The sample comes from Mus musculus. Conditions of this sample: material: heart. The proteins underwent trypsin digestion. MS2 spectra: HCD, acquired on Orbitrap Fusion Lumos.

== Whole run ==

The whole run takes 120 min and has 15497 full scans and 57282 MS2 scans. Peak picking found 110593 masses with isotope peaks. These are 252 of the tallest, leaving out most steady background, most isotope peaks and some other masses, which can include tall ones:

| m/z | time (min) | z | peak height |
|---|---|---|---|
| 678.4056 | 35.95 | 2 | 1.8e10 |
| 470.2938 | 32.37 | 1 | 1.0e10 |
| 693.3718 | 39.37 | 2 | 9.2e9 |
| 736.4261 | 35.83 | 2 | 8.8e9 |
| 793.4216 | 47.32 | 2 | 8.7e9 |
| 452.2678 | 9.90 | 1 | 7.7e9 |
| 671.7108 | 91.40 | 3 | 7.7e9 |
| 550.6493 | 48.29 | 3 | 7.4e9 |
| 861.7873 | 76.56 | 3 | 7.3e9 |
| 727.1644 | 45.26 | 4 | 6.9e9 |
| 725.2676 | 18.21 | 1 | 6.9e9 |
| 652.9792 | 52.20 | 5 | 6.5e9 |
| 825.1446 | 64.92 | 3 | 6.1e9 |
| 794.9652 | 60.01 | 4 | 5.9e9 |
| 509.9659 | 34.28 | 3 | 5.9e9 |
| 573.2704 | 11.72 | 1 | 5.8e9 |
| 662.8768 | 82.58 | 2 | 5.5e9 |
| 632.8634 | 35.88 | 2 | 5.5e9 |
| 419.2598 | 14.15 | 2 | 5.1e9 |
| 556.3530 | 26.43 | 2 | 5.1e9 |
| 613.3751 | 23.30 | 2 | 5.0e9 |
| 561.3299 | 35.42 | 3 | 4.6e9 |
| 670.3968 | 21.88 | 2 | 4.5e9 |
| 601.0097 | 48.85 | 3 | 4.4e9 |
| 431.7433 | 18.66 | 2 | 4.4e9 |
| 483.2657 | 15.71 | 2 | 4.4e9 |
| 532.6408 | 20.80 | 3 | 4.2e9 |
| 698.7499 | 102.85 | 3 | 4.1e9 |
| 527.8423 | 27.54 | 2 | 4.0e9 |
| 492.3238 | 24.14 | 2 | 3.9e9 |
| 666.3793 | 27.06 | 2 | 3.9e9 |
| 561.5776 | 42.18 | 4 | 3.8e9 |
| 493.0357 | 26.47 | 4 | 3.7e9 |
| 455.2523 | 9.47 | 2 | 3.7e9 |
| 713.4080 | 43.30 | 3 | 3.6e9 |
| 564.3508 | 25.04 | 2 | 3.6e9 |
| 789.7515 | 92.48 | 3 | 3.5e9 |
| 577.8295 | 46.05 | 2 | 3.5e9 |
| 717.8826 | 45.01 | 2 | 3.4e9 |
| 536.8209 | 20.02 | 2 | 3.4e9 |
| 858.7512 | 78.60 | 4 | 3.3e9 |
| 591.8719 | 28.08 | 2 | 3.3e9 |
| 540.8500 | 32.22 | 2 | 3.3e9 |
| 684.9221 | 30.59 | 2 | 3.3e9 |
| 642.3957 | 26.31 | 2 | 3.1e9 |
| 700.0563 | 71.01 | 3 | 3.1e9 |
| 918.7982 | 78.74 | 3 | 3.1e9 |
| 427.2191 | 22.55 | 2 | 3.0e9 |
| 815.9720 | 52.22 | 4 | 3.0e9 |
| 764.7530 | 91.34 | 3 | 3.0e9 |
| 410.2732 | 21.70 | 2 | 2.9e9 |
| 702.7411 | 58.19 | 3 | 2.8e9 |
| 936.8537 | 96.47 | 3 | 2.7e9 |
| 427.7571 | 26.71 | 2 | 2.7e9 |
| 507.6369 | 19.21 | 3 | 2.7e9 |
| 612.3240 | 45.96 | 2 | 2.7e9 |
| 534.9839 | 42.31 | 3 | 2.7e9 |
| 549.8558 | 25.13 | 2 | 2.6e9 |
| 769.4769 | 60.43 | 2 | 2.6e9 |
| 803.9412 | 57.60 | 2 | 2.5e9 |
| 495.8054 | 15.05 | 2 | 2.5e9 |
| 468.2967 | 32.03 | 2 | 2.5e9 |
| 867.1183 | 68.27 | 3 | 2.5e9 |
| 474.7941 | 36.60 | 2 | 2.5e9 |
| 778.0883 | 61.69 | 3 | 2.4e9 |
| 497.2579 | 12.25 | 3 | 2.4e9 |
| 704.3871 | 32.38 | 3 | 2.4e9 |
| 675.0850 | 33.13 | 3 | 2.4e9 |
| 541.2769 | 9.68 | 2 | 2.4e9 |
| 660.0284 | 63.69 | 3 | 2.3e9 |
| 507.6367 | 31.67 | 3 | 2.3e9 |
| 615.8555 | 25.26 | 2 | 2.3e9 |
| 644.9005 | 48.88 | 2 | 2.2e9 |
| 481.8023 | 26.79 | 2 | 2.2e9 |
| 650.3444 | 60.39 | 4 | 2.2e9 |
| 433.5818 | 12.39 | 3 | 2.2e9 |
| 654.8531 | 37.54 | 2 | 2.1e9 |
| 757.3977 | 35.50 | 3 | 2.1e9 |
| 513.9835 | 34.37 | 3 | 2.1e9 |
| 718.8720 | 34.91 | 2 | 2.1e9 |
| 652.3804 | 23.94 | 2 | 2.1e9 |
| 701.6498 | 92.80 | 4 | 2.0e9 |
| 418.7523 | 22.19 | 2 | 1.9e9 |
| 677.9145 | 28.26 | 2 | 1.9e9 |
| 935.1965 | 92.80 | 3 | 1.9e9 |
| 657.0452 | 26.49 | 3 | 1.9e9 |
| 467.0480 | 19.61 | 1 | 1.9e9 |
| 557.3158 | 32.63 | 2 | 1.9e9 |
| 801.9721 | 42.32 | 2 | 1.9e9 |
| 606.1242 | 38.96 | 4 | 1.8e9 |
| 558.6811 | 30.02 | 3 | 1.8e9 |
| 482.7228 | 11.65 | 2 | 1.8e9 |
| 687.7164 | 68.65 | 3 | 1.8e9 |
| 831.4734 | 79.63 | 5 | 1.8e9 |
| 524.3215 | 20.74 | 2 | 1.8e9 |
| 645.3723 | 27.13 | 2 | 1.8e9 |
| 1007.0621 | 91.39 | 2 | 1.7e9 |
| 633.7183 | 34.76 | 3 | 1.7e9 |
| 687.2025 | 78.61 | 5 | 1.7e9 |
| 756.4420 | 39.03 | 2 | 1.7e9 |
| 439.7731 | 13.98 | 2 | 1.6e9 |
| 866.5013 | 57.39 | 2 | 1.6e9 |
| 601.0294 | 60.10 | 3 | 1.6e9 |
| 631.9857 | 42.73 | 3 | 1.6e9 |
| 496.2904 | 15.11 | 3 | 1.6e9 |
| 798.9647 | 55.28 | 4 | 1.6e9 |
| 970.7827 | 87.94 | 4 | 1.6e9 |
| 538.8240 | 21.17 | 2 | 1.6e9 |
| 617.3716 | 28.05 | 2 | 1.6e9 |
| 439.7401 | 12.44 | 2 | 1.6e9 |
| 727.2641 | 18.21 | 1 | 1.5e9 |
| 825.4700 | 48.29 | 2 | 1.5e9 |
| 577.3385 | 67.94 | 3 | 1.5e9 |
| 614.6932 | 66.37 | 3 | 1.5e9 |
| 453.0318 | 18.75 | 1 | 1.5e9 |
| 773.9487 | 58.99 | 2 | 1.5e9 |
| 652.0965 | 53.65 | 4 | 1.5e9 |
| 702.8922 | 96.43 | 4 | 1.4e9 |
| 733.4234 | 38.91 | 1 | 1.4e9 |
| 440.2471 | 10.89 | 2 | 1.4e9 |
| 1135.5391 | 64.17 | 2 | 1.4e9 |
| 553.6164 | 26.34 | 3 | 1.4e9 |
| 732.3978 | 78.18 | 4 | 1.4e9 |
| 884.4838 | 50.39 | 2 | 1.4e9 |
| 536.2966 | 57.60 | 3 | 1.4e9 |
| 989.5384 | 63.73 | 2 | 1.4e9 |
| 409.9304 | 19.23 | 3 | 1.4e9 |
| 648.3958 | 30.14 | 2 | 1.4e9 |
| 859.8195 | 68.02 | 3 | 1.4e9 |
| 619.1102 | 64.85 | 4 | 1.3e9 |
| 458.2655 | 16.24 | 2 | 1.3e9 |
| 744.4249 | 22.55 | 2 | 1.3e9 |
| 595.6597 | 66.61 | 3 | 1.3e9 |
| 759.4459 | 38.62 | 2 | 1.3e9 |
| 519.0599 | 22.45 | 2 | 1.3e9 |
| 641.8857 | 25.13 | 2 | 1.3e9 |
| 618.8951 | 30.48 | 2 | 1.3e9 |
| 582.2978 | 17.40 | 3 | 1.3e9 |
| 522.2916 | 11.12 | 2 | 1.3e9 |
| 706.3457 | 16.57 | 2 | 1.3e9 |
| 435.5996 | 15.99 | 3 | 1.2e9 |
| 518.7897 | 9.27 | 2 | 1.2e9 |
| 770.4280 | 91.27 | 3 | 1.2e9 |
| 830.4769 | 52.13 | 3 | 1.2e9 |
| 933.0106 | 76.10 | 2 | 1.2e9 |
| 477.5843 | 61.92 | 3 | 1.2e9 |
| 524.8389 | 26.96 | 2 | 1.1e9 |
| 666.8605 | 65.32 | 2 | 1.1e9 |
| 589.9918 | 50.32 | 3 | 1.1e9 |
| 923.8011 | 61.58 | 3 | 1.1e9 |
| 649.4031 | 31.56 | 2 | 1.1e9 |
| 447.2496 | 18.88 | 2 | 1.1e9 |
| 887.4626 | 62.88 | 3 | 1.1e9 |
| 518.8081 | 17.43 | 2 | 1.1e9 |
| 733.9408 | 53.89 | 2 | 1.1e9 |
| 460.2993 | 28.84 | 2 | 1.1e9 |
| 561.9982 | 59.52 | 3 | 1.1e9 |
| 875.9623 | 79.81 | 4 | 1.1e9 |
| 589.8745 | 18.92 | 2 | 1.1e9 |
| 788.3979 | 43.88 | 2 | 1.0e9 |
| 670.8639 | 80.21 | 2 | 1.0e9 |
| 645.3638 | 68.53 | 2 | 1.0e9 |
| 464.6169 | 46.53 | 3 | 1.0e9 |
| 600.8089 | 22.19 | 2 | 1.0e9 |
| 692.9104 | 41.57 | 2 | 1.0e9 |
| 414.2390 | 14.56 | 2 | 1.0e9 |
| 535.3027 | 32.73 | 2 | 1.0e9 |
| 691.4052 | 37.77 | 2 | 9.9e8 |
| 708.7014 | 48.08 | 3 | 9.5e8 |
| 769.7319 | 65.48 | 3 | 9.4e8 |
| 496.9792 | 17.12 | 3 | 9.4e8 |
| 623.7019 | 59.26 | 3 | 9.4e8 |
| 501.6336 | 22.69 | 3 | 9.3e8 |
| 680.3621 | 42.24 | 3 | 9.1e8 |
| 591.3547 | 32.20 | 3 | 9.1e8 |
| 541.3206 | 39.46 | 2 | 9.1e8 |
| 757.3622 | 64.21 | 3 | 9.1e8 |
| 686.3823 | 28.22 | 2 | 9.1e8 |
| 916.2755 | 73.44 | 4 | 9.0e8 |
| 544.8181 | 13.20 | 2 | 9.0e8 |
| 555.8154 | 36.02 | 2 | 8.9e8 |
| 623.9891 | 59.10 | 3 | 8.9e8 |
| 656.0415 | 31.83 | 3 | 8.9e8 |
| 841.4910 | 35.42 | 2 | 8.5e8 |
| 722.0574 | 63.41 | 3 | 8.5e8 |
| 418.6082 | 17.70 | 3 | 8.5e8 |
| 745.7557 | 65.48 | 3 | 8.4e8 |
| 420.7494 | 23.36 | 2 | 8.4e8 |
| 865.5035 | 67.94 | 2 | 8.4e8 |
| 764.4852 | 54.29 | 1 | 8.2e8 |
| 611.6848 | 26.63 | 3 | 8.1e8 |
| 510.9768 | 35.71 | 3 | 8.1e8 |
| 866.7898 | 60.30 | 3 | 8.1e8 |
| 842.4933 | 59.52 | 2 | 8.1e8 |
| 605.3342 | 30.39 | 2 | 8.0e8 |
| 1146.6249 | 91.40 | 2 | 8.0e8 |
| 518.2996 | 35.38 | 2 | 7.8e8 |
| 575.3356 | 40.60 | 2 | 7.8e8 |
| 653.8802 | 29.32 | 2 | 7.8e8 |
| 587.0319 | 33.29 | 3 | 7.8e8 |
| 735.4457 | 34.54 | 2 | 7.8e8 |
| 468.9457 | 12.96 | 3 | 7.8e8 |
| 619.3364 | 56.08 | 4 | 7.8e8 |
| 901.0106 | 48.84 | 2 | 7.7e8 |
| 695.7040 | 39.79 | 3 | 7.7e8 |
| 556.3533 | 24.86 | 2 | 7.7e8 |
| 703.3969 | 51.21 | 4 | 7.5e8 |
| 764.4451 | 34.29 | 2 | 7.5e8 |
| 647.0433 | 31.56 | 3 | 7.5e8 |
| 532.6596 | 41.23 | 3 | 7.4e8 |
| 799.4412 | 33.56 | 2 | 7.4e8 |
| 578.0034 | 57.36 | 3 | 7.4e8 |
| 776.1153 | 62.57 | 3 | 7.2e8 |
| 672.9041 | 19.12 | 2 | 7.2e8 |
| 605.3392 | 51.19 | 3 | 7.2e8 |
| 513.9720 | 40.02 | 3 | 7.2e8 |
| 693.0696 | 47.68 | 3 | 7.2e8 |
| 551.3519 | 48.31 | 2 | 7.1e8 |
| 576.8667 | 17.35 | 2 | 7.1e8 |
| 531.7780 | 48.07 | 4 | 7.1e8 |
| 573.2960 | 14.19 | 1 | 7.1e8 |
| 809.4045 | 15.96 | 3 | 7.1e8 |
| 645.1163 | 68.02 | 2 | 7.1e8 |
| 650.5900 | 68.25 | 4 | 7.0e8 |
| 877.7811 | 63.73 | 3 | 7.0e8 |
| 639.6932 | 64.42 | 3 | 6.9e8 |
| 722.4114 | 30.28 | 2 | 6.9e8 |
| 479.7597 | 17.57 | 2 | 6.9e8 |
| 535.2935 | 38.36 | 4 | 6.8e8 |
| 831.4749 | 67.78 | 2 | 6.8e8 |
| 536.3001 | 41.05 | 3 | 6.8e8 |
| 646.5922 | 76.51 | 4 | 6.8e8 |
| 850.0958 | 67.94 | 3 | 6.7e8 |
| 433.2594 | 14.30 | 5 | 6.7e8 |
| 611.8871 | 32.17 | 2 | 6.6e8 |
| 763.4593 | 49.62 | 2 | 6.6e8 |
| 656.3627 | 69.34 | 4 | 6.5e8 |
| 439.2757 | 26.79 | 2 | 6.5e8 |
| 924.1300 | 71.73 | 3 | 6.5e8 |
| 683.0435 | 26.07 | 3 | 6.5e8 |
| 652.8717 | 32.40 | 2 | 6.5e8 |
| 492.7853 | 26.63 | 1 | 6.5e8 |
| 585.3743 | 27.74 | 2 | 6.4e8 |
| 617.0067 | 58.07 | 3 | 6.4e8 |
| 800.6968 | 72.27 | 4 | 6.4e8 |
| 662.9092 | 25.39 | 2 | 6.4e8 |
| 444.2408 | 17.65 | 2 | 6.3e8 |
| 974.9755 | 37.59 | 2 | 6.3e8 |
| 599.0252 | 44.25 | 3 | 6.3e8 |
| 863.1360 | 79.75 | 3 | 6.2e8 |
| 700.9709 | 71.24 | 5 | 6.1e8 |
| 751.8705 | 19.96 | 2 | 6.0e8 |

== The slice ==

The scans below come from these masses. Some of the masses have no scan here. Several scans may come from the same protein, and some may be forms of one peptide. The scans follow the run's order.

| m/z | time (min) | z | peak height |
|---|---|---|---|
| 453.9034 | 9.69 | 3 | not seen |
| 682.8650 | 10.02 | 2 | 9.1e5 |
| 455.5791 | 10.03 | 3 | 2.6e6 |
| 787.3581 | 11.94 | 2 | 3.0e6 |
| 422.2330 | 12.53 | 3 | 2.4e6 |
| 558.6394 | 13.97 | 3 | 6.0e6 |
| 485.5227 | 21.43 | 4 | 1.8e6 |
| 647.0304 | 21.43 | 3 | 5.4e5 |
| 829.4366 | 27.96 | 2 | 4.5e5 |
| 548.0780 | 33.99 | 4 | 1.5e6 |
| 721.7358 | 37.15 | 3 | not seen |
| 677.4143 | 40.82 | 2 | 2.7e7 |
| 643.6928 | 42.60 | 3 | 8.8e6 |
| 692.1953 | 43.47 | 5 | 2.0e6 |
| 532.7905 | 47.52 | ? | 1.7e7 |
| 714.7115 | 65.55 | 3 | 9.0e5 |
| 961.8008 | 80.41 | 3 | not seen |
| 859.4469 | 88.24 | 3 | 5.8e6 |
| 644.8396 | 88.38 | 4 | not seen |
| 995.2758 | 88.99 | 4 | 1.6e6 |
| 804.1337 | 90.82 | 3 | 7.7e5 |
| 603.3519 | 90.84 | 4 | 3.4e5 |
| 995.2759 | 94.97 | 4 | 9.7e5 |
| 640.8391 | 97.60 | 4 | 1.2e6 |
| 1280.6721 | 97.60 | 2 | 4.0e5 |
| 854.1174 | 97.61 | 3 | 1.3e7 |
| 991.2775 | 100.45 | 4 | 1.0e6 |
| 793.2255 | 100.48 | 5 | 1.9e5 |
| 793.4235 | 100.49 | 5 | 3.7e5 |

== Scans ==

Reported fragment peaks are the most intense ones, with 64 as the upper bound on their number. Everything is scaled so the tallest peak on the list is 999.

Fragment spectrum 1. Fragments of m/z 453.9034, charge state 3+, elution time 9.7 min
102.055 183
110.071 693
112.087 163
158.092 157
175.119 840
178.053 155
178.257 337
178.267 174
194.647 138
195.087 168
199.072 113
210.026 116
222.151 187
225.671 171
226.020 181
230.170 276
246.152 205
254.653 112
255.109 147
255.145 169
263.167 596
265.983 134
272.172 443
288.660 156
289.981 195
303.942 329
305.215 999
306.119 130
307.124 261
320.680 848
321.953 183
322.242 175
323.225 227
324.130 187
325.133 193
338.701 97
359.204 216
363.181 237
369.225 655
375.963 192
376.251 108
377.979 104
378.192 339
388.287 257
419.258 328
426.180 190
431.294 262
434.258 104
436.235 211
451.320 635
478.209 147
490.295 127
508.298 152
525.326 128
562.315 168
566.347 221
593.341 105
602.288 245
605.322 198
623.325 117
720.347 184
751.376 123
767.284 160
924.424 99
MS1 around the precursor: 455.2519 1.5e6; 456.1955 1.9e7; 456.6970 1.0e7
Peak assignments:
y1: 175.119
y2: 272.172
y3: 369.225
y4: 525.326
y4^2: 263.167
y5^2: 320.680
y6^2: 378.192
b1: 419.258
b2: 490.295
b3: 605.322
b4: 720.347
y1-NH3: 158.092
y2-NH3: 255.145
y4-NH3: 508.298
y4-NH3^2: 254.653
y5-NH3: 623.325
y8-NH3: 924.424
imm. R-NH3: 112.087
cleaved tag: 305.215
Match: (+304.21)-NADDDRPPR [0.99]
From: Eukaryotic translation initiation factor 3 subunit A (Eif3a, P23116)

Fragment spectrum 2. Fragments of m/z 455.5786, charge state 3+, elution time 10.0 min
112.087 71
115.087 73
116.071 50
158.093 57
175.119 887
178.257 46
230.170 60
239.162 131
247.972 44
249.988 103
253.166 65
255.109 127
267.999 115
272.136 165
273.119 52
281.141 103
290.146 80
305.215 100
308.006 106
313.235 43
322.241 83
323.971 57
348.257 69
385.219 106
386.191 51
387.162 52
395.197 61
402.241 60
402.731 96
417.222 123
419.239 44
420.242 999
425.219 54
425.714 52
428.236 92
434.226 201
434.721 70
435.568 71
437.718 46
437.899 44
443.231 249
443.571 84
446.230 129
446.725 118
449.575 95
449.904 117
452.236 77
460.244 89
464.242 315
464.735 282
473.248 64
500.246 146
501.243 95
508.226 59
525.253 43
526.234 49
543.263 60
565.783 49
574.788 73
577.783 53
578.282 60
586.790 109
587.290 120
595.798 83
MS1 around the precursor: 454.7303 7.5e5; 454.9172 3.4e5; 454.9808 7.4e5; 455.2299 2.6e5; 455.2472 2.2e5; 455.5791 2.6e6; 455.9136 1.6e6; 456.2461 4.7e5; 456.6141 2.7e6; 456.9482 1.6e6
Peak assignments:
y1: 175.119
y2: 290.146
y4^2: 281.141
y7^2: 473.248
b1: 420.242
b4^2: 402.731
b5^2: 460.244
y1-NH3: 158.093
y2-H2O: 272.136
y2-NH3: 273.119
y3-H2O: 428.236
y4-H2O: 543.263
y7-H2O^2: 464.242
y7-NH3^2: 464.735
b7-NH3^2: 587.290
prec-H2O^3: 449.575
prec-NH3^3: 449.904
LRD internal: 385.219
RDD internal: 387.162
LRDD internal: 500.246
imm. R-NH3: 112.087
cleaved tag: 305.215
Match: (+304.21)-DLRDDRDR [0.98]
From: Eukaryotic translation initiation factor 3 subunit A (Eif3a, P23116)

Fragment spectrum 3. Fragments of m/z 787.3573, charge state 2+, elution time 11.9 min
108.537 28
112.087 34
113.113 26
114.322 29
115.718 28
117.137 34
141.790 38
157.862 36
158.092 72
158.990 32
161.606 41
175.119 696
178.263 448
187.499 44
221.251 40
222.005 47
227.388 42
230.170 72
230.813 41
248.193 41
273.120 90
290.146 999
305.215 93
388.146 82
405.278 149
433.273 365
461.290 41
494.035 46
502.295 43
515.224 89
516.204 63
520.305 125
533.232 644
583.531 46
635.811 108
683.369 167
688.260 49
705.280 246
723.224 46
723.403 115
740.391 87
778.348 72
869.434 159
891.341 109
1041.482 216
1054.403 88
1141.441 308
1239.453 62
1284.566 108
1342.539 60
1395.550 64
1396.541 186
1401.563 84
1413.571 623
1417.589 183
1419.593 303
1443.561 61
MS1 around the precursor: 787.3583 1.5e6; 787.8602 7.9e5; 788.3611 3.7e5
Peak assignments:
y1: 175.119
y2: 290.146
y4: 533.232
y6: 705.280
y8: 891.341
y9: 1054.403
y10: 1141.441
b1: 433.273
b2: 520.305
b3: 683.369
b4: 740.391
b5: 869.434
b7: 1041.482
b9: 1284.566
y1-NH3: 158.092
y2-NH3: 273.120
y3-NH3: 388.146
y4-H2O: 515.224
y4-NH3: 516.204
y6-NH3: 688.260
b2-H2O: 502.295
a1: 405.278
prec-H2O^2: 778.348
imm. R-NH3: 112.087
cleaved tag: 305.215
Match: (+304.21)-QSYGEGDQDDR [0.99]
From: Actin-binding LIM protein 2 (Ablim2, Q8BL65)

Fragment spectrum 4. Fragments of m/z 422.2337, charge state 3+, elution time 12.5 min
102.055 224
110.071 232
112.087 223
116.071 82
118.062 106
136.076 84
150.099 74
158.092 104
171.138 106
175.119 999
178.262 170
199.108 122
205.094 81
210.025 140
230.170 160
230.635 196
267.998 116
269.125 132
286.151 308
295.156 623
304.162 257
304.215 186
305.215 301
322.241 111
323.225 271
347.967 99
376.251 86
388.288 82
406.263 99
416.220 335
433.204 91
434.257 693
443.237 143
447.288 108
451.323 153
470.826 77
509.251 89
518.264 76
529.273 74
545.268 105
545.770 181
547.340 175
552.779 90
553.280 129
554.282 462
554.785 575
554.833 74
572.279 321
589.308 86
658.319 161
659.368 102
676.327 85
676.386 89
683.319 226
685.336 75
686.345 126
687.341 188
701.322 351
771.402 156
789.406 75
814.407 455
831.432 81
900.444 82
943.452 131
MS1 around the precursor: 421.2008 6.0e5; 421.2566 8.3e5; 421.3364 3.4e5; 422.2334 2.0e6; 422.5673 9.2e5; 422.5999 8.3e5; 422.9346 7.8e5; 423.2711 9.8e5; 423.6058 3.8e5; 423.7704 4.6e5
Peak assignments:
y1: 175.119
y2: 304.162
y3^2: 230.635
y4: 589.308
y4^2: 295.156
y6: 831.432
y6^2: 416.220
b1: 434.257
b2: 547.340
b3: 676.386
y1-NH3: 158.092
y2-H2O: 286.151
y3-NH3: 443.237
y4-NH3: 572.279
y5-NH3: 701.322
y6-NH3: 814.407
a1: 406.263
imm. E: 102.055
imm. R-NH3: 112.087
cleaved tag: 305.215
Match: (+304.21)-EIEERER [0.60]; or (+304.21)-ELEERER [0.40]
Mass alone cannot separate the I and L versions.
From: Eukaryotic translation initiation factor 3 subunit A (Eif3a, P23116) (or a close relative)

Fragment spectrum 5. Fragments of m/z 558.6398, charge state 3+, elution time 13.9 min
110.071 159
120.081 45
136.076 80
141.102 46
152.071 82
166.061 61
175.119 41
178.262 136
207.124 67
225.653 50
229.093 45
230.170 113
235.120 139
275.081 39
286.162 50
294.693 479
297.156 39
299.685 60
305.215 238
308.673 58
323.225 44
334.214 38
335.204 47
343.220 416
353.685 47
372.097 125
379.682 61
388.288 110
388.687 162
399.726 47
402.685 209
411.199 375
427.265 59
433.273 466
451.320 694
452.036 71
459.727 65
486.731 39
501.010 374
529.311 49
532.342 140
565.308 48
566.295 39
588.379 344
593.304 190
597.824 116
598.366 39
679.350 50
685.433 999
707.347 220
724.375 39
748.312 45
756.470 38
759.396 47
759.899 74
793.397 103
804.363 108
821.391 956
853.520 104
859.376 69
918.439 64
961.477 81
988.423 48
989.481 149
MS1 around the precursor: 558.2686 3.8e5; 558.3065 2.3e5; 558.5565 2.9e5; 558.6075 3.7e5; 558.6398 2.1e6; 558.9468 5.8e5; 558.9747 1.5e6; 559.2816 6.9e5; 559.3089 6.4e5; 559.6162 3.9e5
Peak assignments:
y1: 451.320
y2: 588.379
y2^2: 294.693
y3: 685.433
y3^2: 343.220
y4: 756.470
y5: 853.520
y5^2: 427.265
b1: 433.273
b2: 593.304
b3: 707.347
b4: 821.391
b5: 918.439
b6: 989.481
b4-NH3: 804.363
a2: 565.308
a3: 679.350
a4: 793.397
PH-CO internal: 207.124
NN internal: 229.093
PH internal: 235.120
C(+57.02)N internal: 275.081
imm. H: 110.071
cleaved tag: 305.215
Match: (+304.21)-QC(+57.02)NNPAPHK(+304.21) [0.99]
From: Complement component C8 beta chain (C8b, Q8BH35)

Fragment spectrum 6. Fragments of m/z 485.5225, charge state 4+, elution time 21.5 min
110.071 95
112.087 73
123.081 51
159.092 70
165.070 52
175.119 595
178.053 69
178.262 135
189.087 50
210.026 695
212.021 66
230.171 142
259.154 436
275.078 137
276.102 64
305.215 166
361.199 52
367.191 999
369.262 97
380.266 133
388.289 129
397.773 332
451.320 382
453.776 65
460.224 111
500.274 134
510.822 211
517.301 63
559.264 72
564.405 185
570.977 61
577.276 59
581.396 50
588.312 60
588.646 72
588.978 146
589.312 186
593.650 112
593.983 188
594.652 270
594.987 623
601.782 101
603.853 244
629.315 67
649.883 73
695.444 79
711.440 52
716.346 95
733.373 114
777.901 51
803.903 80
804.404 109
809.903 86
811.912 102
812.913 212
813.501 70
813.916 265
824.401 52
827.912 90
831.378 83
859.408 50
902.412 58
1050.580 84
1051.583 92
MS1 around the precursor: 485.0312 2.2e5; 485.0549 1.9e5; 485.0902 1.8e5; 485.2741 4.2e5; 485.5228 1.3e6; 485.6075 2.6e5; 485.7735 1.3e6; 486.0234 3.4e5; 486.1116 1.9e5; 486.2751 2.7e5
Peak assignments:
y1: 175.119
y3: 517.301
y3^2: 259.154
y5: 733.373
y5^2: 367.191
y7^2: 460.224
y10^2: 601.782
b1^2: 369.262
b2^2: 397.773
b4^2: 510.822
b6^2: 603.853
y3-NH3: 500.274
y4-NH3: 629.315
y5-NH3: 716.346
y6-NH3: 831.378
y7-NH3: 902.412
SEWR internal: 559.264
imm. R-NH3: 112.087
imm. W: 159.092
cleaved tag: 305.215
Match: (+304.21)-K(+304.21)GPEADSEWRR [0.99]
From: Eukaryotic translation initiation factor 3 subunit A (Eif3a, P23116)

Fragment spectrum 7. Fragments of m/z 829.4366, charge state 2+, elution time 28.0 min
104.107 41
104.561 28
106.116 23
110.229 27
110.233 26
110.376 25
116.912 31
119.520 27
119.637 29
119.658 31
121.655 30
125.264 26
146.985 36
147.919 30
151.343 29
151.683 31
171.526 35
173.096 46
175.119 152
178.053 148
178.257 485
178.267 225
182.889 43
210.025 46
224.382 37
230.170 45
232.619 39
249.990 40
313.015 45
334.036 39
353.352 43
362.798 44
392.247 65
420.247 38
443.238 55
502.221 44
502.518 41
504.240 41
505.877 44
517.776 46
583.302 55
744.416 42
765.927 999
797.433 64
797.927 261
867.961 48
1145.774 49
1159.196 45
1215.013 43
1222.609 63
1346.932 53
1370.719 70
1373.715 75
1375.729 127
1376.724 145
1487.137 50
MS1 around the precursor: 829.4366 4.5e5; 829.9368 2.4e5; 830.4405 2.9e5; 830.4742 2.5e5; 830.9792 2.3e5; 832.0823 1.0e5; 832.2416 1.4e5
Peak assignments: none made
Match: no confident match

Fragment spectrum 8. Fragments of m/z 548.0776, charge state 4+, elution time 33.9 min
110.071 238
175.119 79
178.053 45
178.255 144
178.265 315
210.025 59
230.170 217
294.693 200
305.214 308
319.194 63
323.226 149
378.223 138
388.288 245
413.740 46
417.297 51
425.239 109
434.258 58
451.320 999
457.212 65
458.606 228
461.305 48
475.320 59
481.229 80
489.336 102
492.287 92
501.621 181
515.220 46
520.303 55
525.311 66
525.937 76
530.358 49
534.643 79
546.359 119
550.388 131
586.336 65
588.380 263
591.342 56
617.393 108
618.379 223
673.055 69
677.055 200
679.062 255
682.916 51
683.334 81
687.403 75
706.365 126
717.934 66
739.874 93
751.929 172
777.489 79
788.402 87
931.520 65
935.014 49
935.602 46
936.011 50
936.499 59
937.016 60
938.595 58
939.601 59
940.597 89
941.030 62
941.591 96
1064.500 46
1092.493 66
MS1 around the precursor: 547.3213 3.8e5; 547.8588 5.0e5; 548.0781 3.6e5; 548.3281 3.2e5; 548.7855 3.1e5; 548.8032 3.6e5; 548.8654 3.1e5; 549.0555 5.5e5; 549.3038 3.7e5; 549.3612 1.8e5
Peak assignments:
y1: 451.320
y2: 588.380
y2^2: 294.693
y5: 931.520
y7^2: 717.934
b2: 489.336
b3: 618.379
b4^2: 378.223
b5^2: 413.740
b7^2: 687.403
b7^3: 458.606
b8^2: 751.929
b8^3: 501.621
b9^3: 534.643
imm. H: 110.071
cleaved tag: 305.214
Match: (+304.21)-ALEHAK(+304.21)DEVHK(+304.21) [0.99]
From: Fibronectin type III and SPRY domain-containing protein 2 (Fsd2, Q8BZ52)

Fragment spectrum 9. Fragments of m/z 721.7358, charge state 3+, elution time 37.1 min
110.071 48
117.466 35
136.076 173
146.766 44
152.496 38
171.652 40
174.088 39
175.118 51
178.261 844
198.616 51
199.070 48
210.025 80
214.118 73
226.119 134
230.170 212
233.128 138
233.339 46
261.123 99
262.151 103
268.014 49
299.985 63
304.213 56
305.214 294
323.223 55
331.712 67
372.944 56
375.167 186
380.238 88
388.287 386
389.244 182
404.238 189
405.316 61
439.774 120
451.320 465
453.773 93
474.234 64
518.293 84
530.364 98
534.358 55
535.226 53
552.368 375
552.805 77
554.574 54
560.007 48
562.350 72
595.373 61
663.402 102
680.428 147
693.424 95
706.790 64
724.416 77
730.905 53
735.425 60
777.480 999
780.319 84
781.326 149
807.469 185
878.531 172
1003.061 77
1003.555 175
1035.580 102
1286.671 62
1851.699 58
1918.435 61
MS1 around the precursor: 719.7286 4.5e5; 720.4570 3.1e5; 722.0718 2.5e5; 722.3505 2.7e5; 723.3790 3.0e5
Peak assignments:
y1: 451.320
y2: 552.368
y3: 680.428
y4: 777.480
y4^2: 389.244
y5: 878.531
b2: 530.364
b3: 693.424
b4: 807.469
b4^2: 404.238
b5^2: 453.773
b6: 1035.580
b6^2: 518.293
y2-H2O: 534.358
y3-NH3: 663.402
y3-H2O^2: 331.712
y4-H2O^2: 380.238
b7-H2O^2: 552.805
a1: 405.316
NV internal: 214.118
PQ internal: 226.119
PY-CO internal: 233.128
PY internal: 261.123
PYN internal: 375.167
PYNV internal: 474.234
imm. Y: 136.076
cleaved tag: 305.214
Match: K(+304.21)PYNVESYTPQTK(+304.21) [0.90]; or (+304.21)-KPYNVESYTPQTK(+304.21) [0.10]
The fragments leave the site open.
From: Complement component C8 beta chain (C8b, Q8BH35)

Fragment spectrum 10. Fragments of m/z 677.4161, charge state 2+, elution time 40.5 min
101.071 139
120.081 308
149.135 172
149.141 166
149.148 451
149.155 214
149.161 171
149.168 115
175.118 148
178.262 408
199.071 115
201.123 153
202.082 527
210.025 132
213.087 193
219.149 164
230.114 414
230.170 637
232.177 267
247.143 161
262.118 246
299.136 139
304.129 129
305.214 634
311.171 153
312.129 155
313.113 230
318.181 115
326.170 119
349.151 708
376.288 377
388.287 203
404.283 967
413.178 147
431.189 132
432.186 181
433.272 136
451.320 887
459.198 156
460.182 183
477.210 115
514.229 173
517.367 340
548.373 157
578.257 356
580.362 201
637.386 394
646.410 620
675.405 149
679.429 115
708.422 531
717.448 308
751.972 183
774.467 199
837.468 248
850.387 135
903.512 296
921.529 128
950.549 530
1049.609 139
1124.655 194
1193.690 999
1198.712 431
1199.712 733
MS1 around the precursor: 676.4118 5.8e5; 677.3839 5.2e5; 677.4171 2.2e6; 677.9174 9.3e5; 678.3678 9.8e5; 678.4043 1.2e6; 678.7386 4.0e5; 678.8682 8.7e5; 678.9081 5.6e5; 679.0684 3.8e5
Peak assignments:
y1: 451.320
y2: 580.362
y3: 637.386
y4: 708.422
y5: 837.468
y6: 950.549
b1: 404.283
b2: 517.367
b3: 646.410
b4: 717.448
b5: 774.467
b6: 903.512
a1: 376.288
cleaved tag: 305.214
Match: (+304.21)-VLEAGEK(+304.21) [0.99]
From: Actin-binding LIM protein 2 (Ablim2, Q8BL65)

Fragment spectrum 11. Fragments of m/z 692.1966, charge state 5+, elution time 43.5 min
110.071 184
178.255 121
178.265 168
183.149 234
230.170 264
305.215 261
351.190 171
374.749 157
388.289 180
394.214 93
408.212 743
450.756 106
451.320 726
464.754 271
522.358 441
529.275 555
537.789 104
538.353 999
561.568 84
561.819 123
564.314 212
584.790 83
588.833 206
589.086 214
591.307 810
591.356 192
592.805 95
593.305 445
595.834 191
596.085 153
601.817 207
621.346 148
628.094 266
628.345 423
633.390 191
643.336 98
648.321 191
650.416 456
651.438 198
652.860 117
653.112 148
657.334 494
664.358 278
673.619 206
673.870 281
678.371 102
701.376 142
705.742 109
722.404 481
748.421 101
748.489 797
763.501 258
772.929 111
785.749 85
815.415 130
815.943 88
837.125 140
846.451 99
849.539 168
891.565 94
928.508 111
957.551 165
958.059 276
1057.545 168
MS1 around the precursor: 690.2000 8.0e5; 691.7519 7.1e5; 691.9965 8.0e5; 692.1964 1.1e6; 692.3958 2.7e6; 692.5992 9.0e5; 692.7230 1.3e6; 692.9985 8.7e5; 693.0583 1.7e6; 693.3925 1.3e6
Peak assignments:
y1: 451.320
y2: 538.353
y3: 651.438
y4: 748.489
y4^2: 374.749
y5: 849.539
b5^2: 591.356
b7^2: 722.404
b8^2: 772.929
b11^3: 748.421
b13^3: 837.125
imm. H: 110.071
cleaved tag: 305.215
Match: (+304.21)-TVEK(+304.21)DFDTHK(+304.21)EHEVTPISK(+304.21) [0.99]
From: Fibronectin type III and SPRY domain-containing protein 2 (Fsd2, Q8BZ52)

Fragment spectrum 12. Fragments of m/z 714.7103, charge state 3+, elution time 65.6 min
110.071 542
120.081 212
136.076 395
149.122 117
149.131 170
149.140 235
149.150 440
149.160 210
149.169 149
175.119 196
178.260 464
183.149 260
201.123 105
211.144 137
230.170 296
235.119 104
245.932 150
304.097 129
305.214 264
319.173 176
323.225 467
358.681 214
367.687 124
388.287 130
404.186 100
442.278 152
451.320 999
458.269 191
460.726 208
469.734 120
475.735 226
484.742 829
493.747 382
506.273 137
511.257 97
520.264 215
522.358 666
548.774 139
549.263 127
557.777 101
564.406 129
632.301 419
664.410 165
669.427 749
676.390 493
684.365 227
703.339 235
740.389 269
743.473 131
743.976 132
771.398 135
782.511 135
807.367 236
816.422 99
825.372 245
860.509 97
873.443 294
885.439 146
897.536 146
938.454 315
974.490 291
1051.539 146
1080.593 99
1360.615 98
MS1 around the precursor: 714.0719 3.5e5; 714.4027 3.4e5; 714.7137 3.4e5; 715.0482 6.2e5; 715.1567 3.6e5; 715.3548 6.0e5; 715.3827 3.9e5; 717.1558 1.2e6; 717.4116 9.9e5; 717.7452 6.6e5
Peak assignments:
y1: 451.320
y2: 522.358
y3: 669.427
y4: 782.511
y5: 897.536
b1: 458.269
b3: 684.365
b4: 771.398
b5: 885.439
b6^2: 493.747
b8^2: 557.777
b10: 1360.615
b6-H2O^2: 484.742
b7-H2O^2: 520.264
b8-H2O^2: 548.774
b8-NH3^2: 549.263
GMD internal: 304.097
imm. H: 110.071
imm. F: 120.081
cleaved tag: 305.214
Match: (+304.21)-H(+15.99)PESNTAGMDIFAK(+304.21) [0.50]; or (+304.21)-HP(+15.99)ESNTAGMDIFAK(+304.21) [0.20]
The fragments leave the site open.
From: Chloride intracellular channel protein 4 (Clic4, Q9QYB1), if the peptide is right

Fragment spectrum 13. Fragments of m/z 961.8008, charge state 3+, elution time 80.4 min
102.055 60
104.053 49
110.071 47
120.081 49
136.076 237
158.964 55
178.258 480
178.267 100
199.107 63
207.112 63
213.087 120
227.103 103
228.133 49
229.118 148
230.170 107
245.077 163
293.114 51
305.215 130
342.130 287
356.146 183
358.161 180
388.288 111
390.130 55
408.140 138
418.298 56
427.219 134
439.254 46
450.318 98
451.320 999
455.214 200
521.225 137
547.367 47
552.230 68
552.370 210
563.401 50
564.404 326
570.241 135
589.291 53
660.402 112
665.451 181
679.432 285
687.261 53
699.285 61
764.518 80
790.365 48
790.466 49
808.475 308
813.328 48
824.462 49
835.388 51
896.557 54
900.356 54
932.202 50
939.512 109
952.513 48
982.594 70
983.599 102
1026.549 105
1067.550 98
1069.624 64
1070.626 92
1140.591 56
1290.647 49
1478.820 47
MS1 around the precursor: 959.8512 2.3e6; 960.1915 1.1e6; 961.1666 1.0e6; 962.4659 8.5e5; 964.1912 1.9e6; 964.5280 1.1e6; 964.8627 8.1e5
Peak assignments:
y1: 451.320
y2: 564.404
y3: 679.432
y4: 808.475
y5: 939.512
y6: 1026.549
y7: 1140.591
b2: 229.118
b3: 358.161
b4: 521.225
b7: 835.388
y4-H2O: 790.466
PDE internal: 342.130
DEY-H2O internal: 390.130
DEY internal: 408.140
LPDE internal: 455.214
PDEID internal: 570.241
PDEIDE internal: 699.285
imm. E: 102.055
imm. M: 104.053
imm. Y: 136.076
cleaved tag: 305.215
Match: LDEYLNSPLPDEIDENSMEDIK(+304.21) [0.99]
From: Chloride intracellular channel protein 4 (Clic4, Q9QYB1)

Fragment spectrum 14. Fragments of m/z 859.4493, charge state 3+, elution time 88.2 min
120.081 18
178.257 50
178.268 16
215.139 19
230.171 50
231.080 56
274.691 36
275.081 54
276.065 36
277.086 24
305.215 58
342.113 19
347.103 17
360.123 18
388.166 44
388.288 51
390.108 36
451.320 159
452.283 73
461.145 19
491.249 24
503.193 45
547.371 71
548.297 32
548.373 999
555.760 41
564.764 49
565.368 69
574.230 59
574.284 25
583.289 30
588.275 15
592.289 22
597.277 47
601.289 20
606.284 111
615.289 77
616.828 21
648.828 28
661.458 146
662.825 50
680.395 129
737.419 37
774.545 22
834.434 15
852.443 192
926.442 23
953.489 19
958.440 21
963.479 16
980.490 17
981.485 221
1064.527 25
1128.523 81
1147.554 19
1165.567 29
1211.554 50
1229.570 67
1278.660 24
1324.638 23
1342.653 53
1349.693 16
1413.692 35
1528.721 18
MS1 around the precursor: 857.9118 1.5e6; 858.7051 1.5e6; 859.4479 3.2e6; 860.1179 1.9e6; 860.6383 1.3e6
Peak assignments:
y1: 451.320
y2: 548.373
y2^2: 274.691
y3: 661.458
y4: 774.545
b1: 452.283
b2: 565.368
b3: 680.395
b4: 737.419
b5: 852.443
b6: 981.485
b7: 1128.523
b8: 1229.570
b9: 1342.653
b10: 1413.692
b11: 1528.721
b5-H2O: 834.434
b6-H2O: 963.479
b7-CH4SO: 1064.527
b8-CH4SO: 1165.567
b8-H2O: 1211.554
b9-CH4SO: 1278.660
b9-H2O: 1324.638
b10-CH4SO: 1349.693
a6: 953.489
TL internal: 215.139
C(+57.02)N internal: 275.081
DC(+57.02) internal: 276.065
EM(+15.99) internal: 277.086
ADC(+57.02) internal: 347.103
C(+57.02)NL internal: 388.166
DC(+57.02)N internal: 390.108
ADC(+57.02)N internal: 461.145
DC(+57.02)NL internal: 503.193
imm. F: 120.081
cleaved tag: 305.215
Match: (+304.21)-FLDGDEM(+15.99)TLADC(+57.02)NLLPK(+304.21) [0.99]
From: Chloride intracellular channel protein 4 (Clic4, Q9QYB1)

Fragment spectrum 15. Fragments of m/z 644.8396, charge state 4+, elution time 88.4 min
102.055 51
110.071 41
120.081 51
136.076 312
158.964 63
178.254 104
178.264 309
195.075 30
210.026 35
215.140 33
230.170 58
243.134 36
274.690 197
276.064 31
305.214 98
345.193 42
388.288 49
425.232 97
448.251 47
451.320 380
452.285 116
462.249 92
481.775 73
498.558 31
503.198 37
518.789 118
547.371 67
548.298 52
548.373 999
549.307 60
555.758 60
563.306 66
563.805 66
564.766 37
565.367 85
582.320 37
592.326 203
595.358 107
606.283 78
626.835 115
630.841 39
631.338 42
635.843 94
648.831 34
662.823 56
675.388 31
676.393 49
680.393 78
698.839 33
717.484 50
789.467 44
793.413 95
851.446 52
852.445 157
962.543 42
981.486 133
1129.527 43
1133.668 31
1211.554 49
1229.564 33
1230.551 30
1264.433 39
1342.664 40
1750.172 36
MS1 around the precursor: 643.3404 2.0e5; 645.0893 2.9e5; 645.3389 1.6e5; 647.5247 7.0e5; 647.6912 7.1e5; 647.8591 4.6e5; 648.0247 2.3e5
The same neutral mass as scan 14, in a different charge state and at about the same time. The peaks in common include scan 14's b3, b5, b6, b8, b9, y1, y2 and y2^2.
Peak assignments:
y1: 451.320
y2: 548.373
y2^2: 274.690
y7^2: 582.320
b1: 452.285
b2: 565.367
b3: 680.393
b5: 852.445
b6: 981.486
b8: 1229.564
b9: 1342.664
b8-H2O: 1211.554
TL internal: 215.140
DC(+57.02) internal: 276.064
imm. E: 102.055
imm. F: 120.081
cleaved tag: 305.214
Match: (+304.21)-FLDGDEM(+15.99)TLADC(+57.02)NLLPK(+304.21) [0.99]
From: Chloride intracellular channel protein 4 (Clic4, Q9QYB1)

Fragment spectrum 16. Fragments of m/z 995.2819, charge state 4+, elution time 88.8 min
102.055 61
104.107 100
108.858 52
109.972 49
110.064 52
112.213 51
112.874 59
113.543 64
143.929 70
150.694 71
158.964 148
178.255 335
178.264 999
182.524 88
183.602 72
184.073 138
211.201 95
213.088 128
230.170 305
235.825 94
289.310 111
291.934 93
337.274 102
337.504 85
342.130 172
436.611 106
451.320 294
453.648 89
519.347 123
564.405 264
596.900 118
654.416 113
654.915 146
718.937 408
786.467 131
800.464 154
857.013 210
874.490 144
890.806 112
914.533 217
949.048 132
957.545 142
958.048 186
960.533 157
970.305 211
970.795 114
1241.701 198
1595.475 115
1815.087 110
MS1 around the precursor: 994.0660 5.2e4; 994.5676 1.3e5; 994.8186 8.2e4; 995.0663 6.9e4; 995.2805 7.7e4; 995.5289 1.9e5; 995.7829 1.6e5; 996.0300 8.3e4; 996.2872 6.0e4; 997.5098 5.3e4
Peak assignments:
y1: 451.320
y2: 564.405
b2: 519.347
b5^2: 596.900
b6^2: 654.416
b7^2: 718.937
b8^2: 800.464
b9^2: 857.013
b11^2: 957.545
PDE internal: 342.130
imm. E: 102.055
b6^2+i: 654.915
b11^2+i: 958.048
Match: (+304.21)-TLQK(+304.21)LDEYLNSPLPDEIDENSM(+15.99)EDIK(+304.21) [0.90]
From: Chloride intracellular channel protein 4 (Clic4, Q9QYB1)

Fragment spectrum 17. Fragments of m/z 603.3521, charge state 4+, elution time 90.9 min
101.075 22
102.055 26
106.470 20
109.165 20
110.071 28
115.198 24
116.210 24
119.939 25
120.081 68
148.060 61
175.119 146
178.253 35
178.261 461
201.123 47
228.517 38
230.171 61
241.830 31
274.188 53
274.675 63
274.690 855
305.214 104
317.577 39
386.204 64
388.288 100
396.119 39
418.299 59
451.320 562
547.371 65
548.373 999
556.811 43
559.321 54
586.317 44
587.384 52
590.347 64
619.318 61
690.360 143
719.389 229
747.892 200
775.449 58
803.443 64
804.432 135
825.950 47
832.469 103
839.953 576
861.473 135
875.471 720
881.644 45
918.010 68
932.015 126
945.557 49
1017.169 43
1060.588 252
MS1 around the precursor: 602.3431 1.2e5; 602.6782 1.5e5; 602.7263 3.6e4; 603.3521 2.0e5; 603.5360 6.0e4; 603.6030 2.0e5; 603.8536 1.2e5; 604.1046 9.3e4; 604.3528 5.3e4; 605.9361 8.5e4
Peak assignments:
y1: 451.320
y2: 548.373
y2^2: 274.690
b1: 418.299
b3: 590.347
b4: 719.389
b5: 832.469
b6: 945.557
b7: 1060.588
b10^2: 747.892
b11^2: 804.432
b12^2: 839.953
b13^2: 875.471
b14^2: 932.015
imm. E: 102.055
cleaved tag: 305.214
Match: (+304.21)-LGDEILDYRDLAALPK(+304.21) [0.99]
From: Actin-binding LIM protein 2 (Ablim2, Q8BL65)

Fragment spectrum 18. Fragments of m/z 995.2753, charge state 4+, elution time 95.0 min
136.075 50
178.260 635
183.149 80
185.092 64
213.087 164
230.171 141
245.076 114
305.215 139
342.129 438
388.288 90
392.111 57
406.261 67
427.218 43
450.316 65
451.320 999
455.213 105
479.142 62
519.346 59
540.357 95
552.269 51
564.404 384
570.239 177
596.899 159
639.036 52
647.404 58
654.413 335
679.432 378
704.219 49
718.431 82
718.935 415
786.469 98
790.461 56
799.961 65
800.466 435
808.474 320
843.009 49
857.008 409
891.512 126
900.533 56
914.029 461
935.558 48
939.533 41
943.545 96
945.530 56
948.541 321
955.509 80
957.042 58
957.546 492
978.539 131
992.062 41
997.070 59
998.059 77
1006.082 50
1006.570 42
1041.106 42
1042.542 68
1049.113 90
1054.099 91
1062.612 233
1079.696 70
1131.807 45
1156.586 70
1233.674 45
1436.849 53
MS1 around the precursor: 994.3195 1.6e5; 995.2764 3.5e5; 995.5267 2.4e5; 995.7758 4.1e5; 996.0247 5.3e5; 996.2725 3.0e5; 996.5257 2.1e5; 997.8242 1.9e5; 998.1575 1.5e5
The same precursor as scan 16, but 6 min later. Recurring here: scan 16's b5^2, b6^2, b7^2, b8^2, b9^2, b11^2, y1 and y2.
Peak assignments:
y1: 451.320
y2: 564.404
y3: 679.432
y4: 808.474
y5: 955.509
y6: 1042.542
y7: 1156.586
b1: 406.261
b2: 519.346
b3: 647.404
b4^2: 540.357
b5^2: 596.899
b6^2: 654.413
b7: 1436.849
b7^2: 718.935
b8^2: 800.466
b9^2: 857.008
b10^2: 914.029
b11^2: 957.546
b13^2: 1062.612
y4-H2O: 790.461
y5-CH4SO: 891.512
y6-CH4SO: 978.539
b11-H2O^2: 948.541
b12-H2O^2: 997.070
b13-NH3^2: 1054.099
SP internal: 185.092
PD internal: 213.087
DE internal: 245.076
PDE internal: 342.129
M(+15.99)ED internal: 392.111
LPDE internal: 455.213
SM(+15.99)ED internal: 479.142
PLPDE internal: 552.269
PDEID internal: 570.239
imm. Y: 136.075
cleaved tag: 305.215
Match: (+304.21)-TLQK(+304.21)LDEYLNSPLPDEIDENSM(+15.99)EDIK(+304.21) [0.99]
From: Chloride intracellular channel protein 4 (Clic4, Q9QYB1)

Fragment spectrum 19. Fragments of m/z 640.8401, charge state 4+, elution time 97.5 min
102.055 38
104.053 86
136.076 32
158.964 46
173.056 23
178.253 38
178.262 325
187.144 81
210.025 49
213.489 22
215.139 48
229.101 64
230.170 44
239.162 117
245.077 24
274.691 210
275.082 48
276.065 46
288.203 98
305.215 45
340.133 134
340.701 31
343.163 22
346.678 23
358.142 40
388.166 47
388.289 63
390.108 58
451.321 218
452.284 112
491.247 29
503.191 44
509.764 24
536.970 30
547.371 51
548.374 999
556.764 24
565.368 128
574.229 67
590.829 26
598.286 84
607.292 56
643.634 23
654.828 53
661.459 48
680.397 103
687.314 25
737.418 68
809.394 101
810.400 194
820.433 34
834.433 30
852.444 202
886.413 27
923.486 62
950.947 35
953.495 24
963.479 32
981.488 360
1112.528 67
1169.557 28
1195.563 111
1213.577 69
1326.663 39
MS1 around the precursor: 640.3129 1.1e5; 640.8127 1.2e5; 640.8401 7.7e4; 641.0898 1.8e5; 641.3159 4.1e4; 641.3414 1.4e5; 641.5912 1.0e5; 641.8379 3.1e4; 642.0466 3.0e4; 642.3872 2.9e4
Compared with scan 14, this peptide measures about 15.99 Da lighter. Shared peaks include scan 14's b3, b4, b5, b6, y1, y2, y2^2 and y3. Moved by the same mass: that scan's b7 to 1112.528, b8 to 1213.577, b9 to 1326.663.
Peak assignments:
y1: 451.321
y2: 548.374
y2^2: 274.691
y3: 661.459
b1: 452.284
b2: 565.368
b3: 680.397
b4: 737.418
b5: 852.444
b6: 981.488
b7: 1112.528
b8: 1213.577
b9: 1326.663
b5-H2O: 834.433
b6-H2O: 963.479
b8-H2O: 1195.563
a6: 953.495
DG internal: 173.056
TL-CO internal: 187.144
TL internal: 215.139
DE internal: 245.077
C(+57.02)N internal: 275.082
DC(+57.02) internal: 276.065
C(+57.02)NL internal: 388.166
DC(+57.02)N internal: 390.108
DC(+57.02)NL internal: 503.191
imm. E: 102.055
imm. M: 104.053
cleaved tag: 305.215
Match: (+304.21)-FLDGDEMTLADC(+57.02)NLLPK(+304.21) [0.99]
From: Chloride intracellular channel protein 4 (Clic4, Q9QYB1)

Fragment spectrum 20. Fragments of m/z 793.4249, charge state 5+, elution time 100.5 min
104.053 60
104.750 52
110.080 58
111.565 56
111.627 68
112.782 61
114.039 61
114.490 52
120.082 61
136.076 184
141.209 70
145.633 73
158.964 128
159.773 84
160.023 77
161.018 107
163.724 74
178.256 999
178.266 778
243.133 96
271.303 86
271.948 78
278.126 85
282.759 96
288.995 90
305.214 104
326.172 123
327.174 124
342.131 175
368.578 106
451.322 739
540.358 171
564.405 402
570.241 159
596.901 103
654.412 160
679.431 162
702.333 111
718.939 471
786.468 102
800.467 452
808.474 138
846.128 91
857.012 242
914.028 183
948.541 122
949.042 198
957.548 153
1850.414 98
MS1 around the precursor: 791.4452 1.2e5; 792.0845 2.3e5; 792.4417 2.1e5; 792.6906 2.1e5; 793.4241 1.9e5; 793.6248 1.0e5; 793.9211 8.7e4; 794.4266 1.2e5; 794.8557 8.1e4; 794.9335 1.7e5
Peak assignments:
y1: 451.322
y2: 564.405
y3: 679.431
y4: 808.474
b4^2: 540.358
b5^2: 596.901
b6^2: 654.412
b7^2: 718.939
b8^2: 800.467
b9^2: 857.012
b10^2: 914.028
b11^2: 957.548
b11-H2O^2: 948.541
b11-NH3^2: 949.042
EI internal: 243.133
LPD internal: 326.172
PDE internal: 342.131
PDEID internal: 570.241
imm. M: 104.053
imm. Y: 136.076
cleaved tag: 305.214
Match: (+304.21)-TLQK(+304.21)LDEYLNSPLPDEIDENSMEDIK(+304.21) at M+1 [0.85]
From: Chloride intracellular channel protein 4 (Clic4, Q9QYB1)

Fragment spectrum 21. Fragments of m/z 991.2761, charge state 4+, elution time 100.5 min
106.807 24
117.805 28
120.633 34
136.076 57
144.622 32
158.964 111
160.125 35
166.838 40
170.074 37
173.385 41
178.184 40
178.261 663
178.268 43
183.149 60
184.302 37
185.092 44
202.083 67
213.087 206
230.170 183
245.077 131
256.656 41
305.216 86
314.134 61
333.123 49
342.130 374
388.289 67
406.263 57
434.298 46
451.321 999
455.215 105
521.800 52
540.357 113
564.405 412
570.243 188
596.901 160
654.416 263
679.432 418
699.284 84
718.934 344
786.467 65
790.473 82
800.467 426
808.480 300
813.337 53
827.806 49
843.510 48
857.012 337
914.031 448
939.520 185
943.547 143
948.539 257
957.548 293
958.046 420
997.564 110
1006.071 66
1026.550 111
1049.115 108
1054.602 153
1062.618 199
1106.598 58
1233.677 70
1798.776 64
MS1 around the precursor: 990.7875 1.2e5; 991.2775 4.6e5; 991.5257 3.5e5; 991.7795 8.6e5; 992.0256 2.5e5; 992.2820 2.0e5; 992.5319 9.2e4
Relative to scan 18, this peptide measures about 16.00 Da lighter. Recurring here: scan 18's b9^2, b10^2, b11^2, b13^2, y1, y2, y3 and y4. Moved by the same mass: that scan's y5 to 939.520, y6 to 1026.550.
Peak assignments:
y1: 451.321
y2: 564.405
y3: 679.432
y4: 808.480
y5: 939.520
y6: 1026.550
b1: 406.263
b4^2: 540.357
b5^2: 596.901
b6^2: 654.416
b7^2: 718.934
b8^2: 800.467
b9^2: 857.012
b10^2: 914.031
b11^2: 957.548
b12^2: 1006.071
b13^2: 1062.618
y1-NH3: 434.298
y4-H2O: 790.473
b11-H2O^2: 948.539
b12-NH3^2: 997.564
SP internal: 185.092
NS internal: 202.083
PD internal: 213.087
DE internal: 245.077
NSM internal: 333.123
PDE internal: 342.130
LPDE internal: 455.215
PDEID internal: 570.243
PDEIDE internal: 699.284
imm. Y: 136.076
cleaved tag: 305.216
b11^2+i: 958.046
Match: (+304.21)-TLQK(+304.21)LDEYLNSPLPDEIDENSMEDIK(+304.21) [0.99]
From: Chloride intracellular channel protein 4 (Clic4, Q9QYB1)

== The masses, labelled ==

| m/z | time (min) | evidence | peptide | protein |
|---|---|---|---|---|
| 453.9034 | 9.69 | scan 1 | (+304.21)-NADDDRPPR | Eif3a |
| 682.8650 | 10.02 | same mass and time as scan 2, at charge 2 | (+304.21)-DLRDDRDR | Eif3a |
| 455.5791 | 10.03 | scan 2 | (+304.21)-DLRDDRDR | Eif3a |
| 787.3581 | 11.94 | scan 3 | (+304.21)-QSYGEGDQDDR | Ablim2 |
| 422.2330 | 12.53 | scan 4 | (+304.21)-EIEERER (I or L uncertain) | Eif3a (or a close relative) |
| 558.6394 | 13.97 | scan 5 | (+304.21)-QC(+57.02)NNPAPHK(+304.21) | C8b |
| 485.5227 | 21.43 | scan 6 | (+304.21)-K(+304.21)GPEADSEWRR | Eif3a |
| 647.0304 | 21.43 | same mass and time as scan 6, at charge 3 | (+304.21)-K(+304.21)GPEADSEWRR | Eif3a |
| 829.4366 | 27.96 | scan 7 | unknown | - |
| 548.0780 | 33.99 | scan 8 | (+304.21)-ALEHAK(+304.21)DEVHK(+304.21) | Fsd2 |
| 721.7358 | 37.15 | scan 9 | K(+304.21)PYNVESYTPQTK(+304.21) (site uncertain) | C8b |
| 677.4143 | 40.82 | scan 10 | (+304.21)-VLEAGEK(+304.21) | Ablim2 |
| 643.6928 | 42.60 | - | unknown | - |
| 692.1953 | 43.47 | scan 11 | (+304.21)-TVEK(+304.21)DFDTHK(+304.21)EHEVTPISK(+304.21) | Fsd2 |
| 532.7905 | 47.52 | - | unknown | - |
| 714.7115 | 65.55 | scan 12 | (+304.21)-H(+15.99)PESNTAGMDIFAK(+304.21) (uncertain) | Clic4, if the peptide is right |
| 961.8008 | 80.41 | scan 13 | LDEYLNSPLPDEIDENSMEDIK(+304.21) | Clic4 |
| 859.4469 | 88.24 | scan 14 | (+304.21)-FLDGDEM(+15.99)TLADC(+57.02)NLLPK(+304.21) | Clic4 |
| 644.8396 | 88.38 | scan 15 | (+304.21)-FLDGDEM(+15.99)TLADC(+57.02)NLLPK(+304.21) | Clic4 |
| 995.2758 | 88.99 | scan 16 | (+304.21)-TLQK(+304.21)LDEYLNSPLPDEIDENSM(+15.99)EDIK(+304.21) | Clic4 |
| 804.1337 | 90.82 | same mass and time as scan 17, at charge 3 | (+304.21)-LGDEILDYRDLAALPK(+304.21) | Ablim2 |
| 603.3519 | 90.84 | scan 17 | (+304.21)-LGDEILDYRDLAALPK(+304.21) | Ablim2 |
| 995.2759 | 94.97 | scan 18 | (+304.21)-TLQK(+304.21)LDEYLNSPLPDEIDENSM(+15.99)EDIK(+304.21) | Clic4 |
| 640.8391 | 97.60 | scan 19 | (+304.21)-FLDGDEMTLADC(+57.02)NLLPK(+304.21) | Clic4 |
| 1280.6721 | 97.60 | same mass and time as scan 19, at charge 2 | (+304.21)-FLDGDEMTLADC(+57.02)NLLPK(+304.21) | Clic4 |
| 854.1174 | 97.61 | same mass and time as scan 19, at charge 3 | (+304.21)-FLDGDEMTLADC(+57.02)NLLPK(+304.21) | Clic4 |
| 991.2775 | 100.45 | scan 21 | (+304.21)-TLQK(+304.21)LDEYLNSPLPDEIDENSMEDIK(+304.21) | Clic4 |
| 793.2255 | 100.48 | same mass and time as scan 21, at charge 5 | (+304.21)-TLQK(+304.21)LDEYLNSPLPDEIDENSMEDIK(+304.21) | Clic4 |
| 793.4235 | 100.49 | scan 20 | (+304.21)-TLQK(+304.21)LDEYLNSPLPDEIDENSMEDIK(+304.21) at M+1 | Clic4 |

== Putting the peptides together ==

- Scans 1, 2, 4 and 6: 4 peptides of Eukaryotic translation initiation factor 3 subunit A (Eif3a, P23116). These scans cover residues 864-870, 901-911, 991-999 and 1252-1259 of its 1344 residues. 1 of the peptides could also come from a close relative.
- Scans 3, 10 and 17: 3 peptides of Actin-binding LIM protein 2 (Ablim2, Q8BL65). These scans cover residues 223-229, 303-318 and 346-356 of its 612 residues.
- Scans 5 and 9: 2 peptides of Complement component C8 beta chain (C8b, Q8BH35). These scans cover residues 211-223 and 566-574 of its 589 residues.
- Scans 8 and 11: 2 peptides of Fibronectin type III and SPRY domain-containing protein 2 (Fsd2, Q8BZ52). These scans cover residues 156-185 of its 716 residues.
- Scans 13, 14, 15, 16, 18, 19, 20 and 21: 3 peptides of Chloride intracellular channel protein 4 (Clic4, Q9QYB1). These scans cover residues 147-172 and 178-194 of its 253 residues. Scan 12 may belong here too.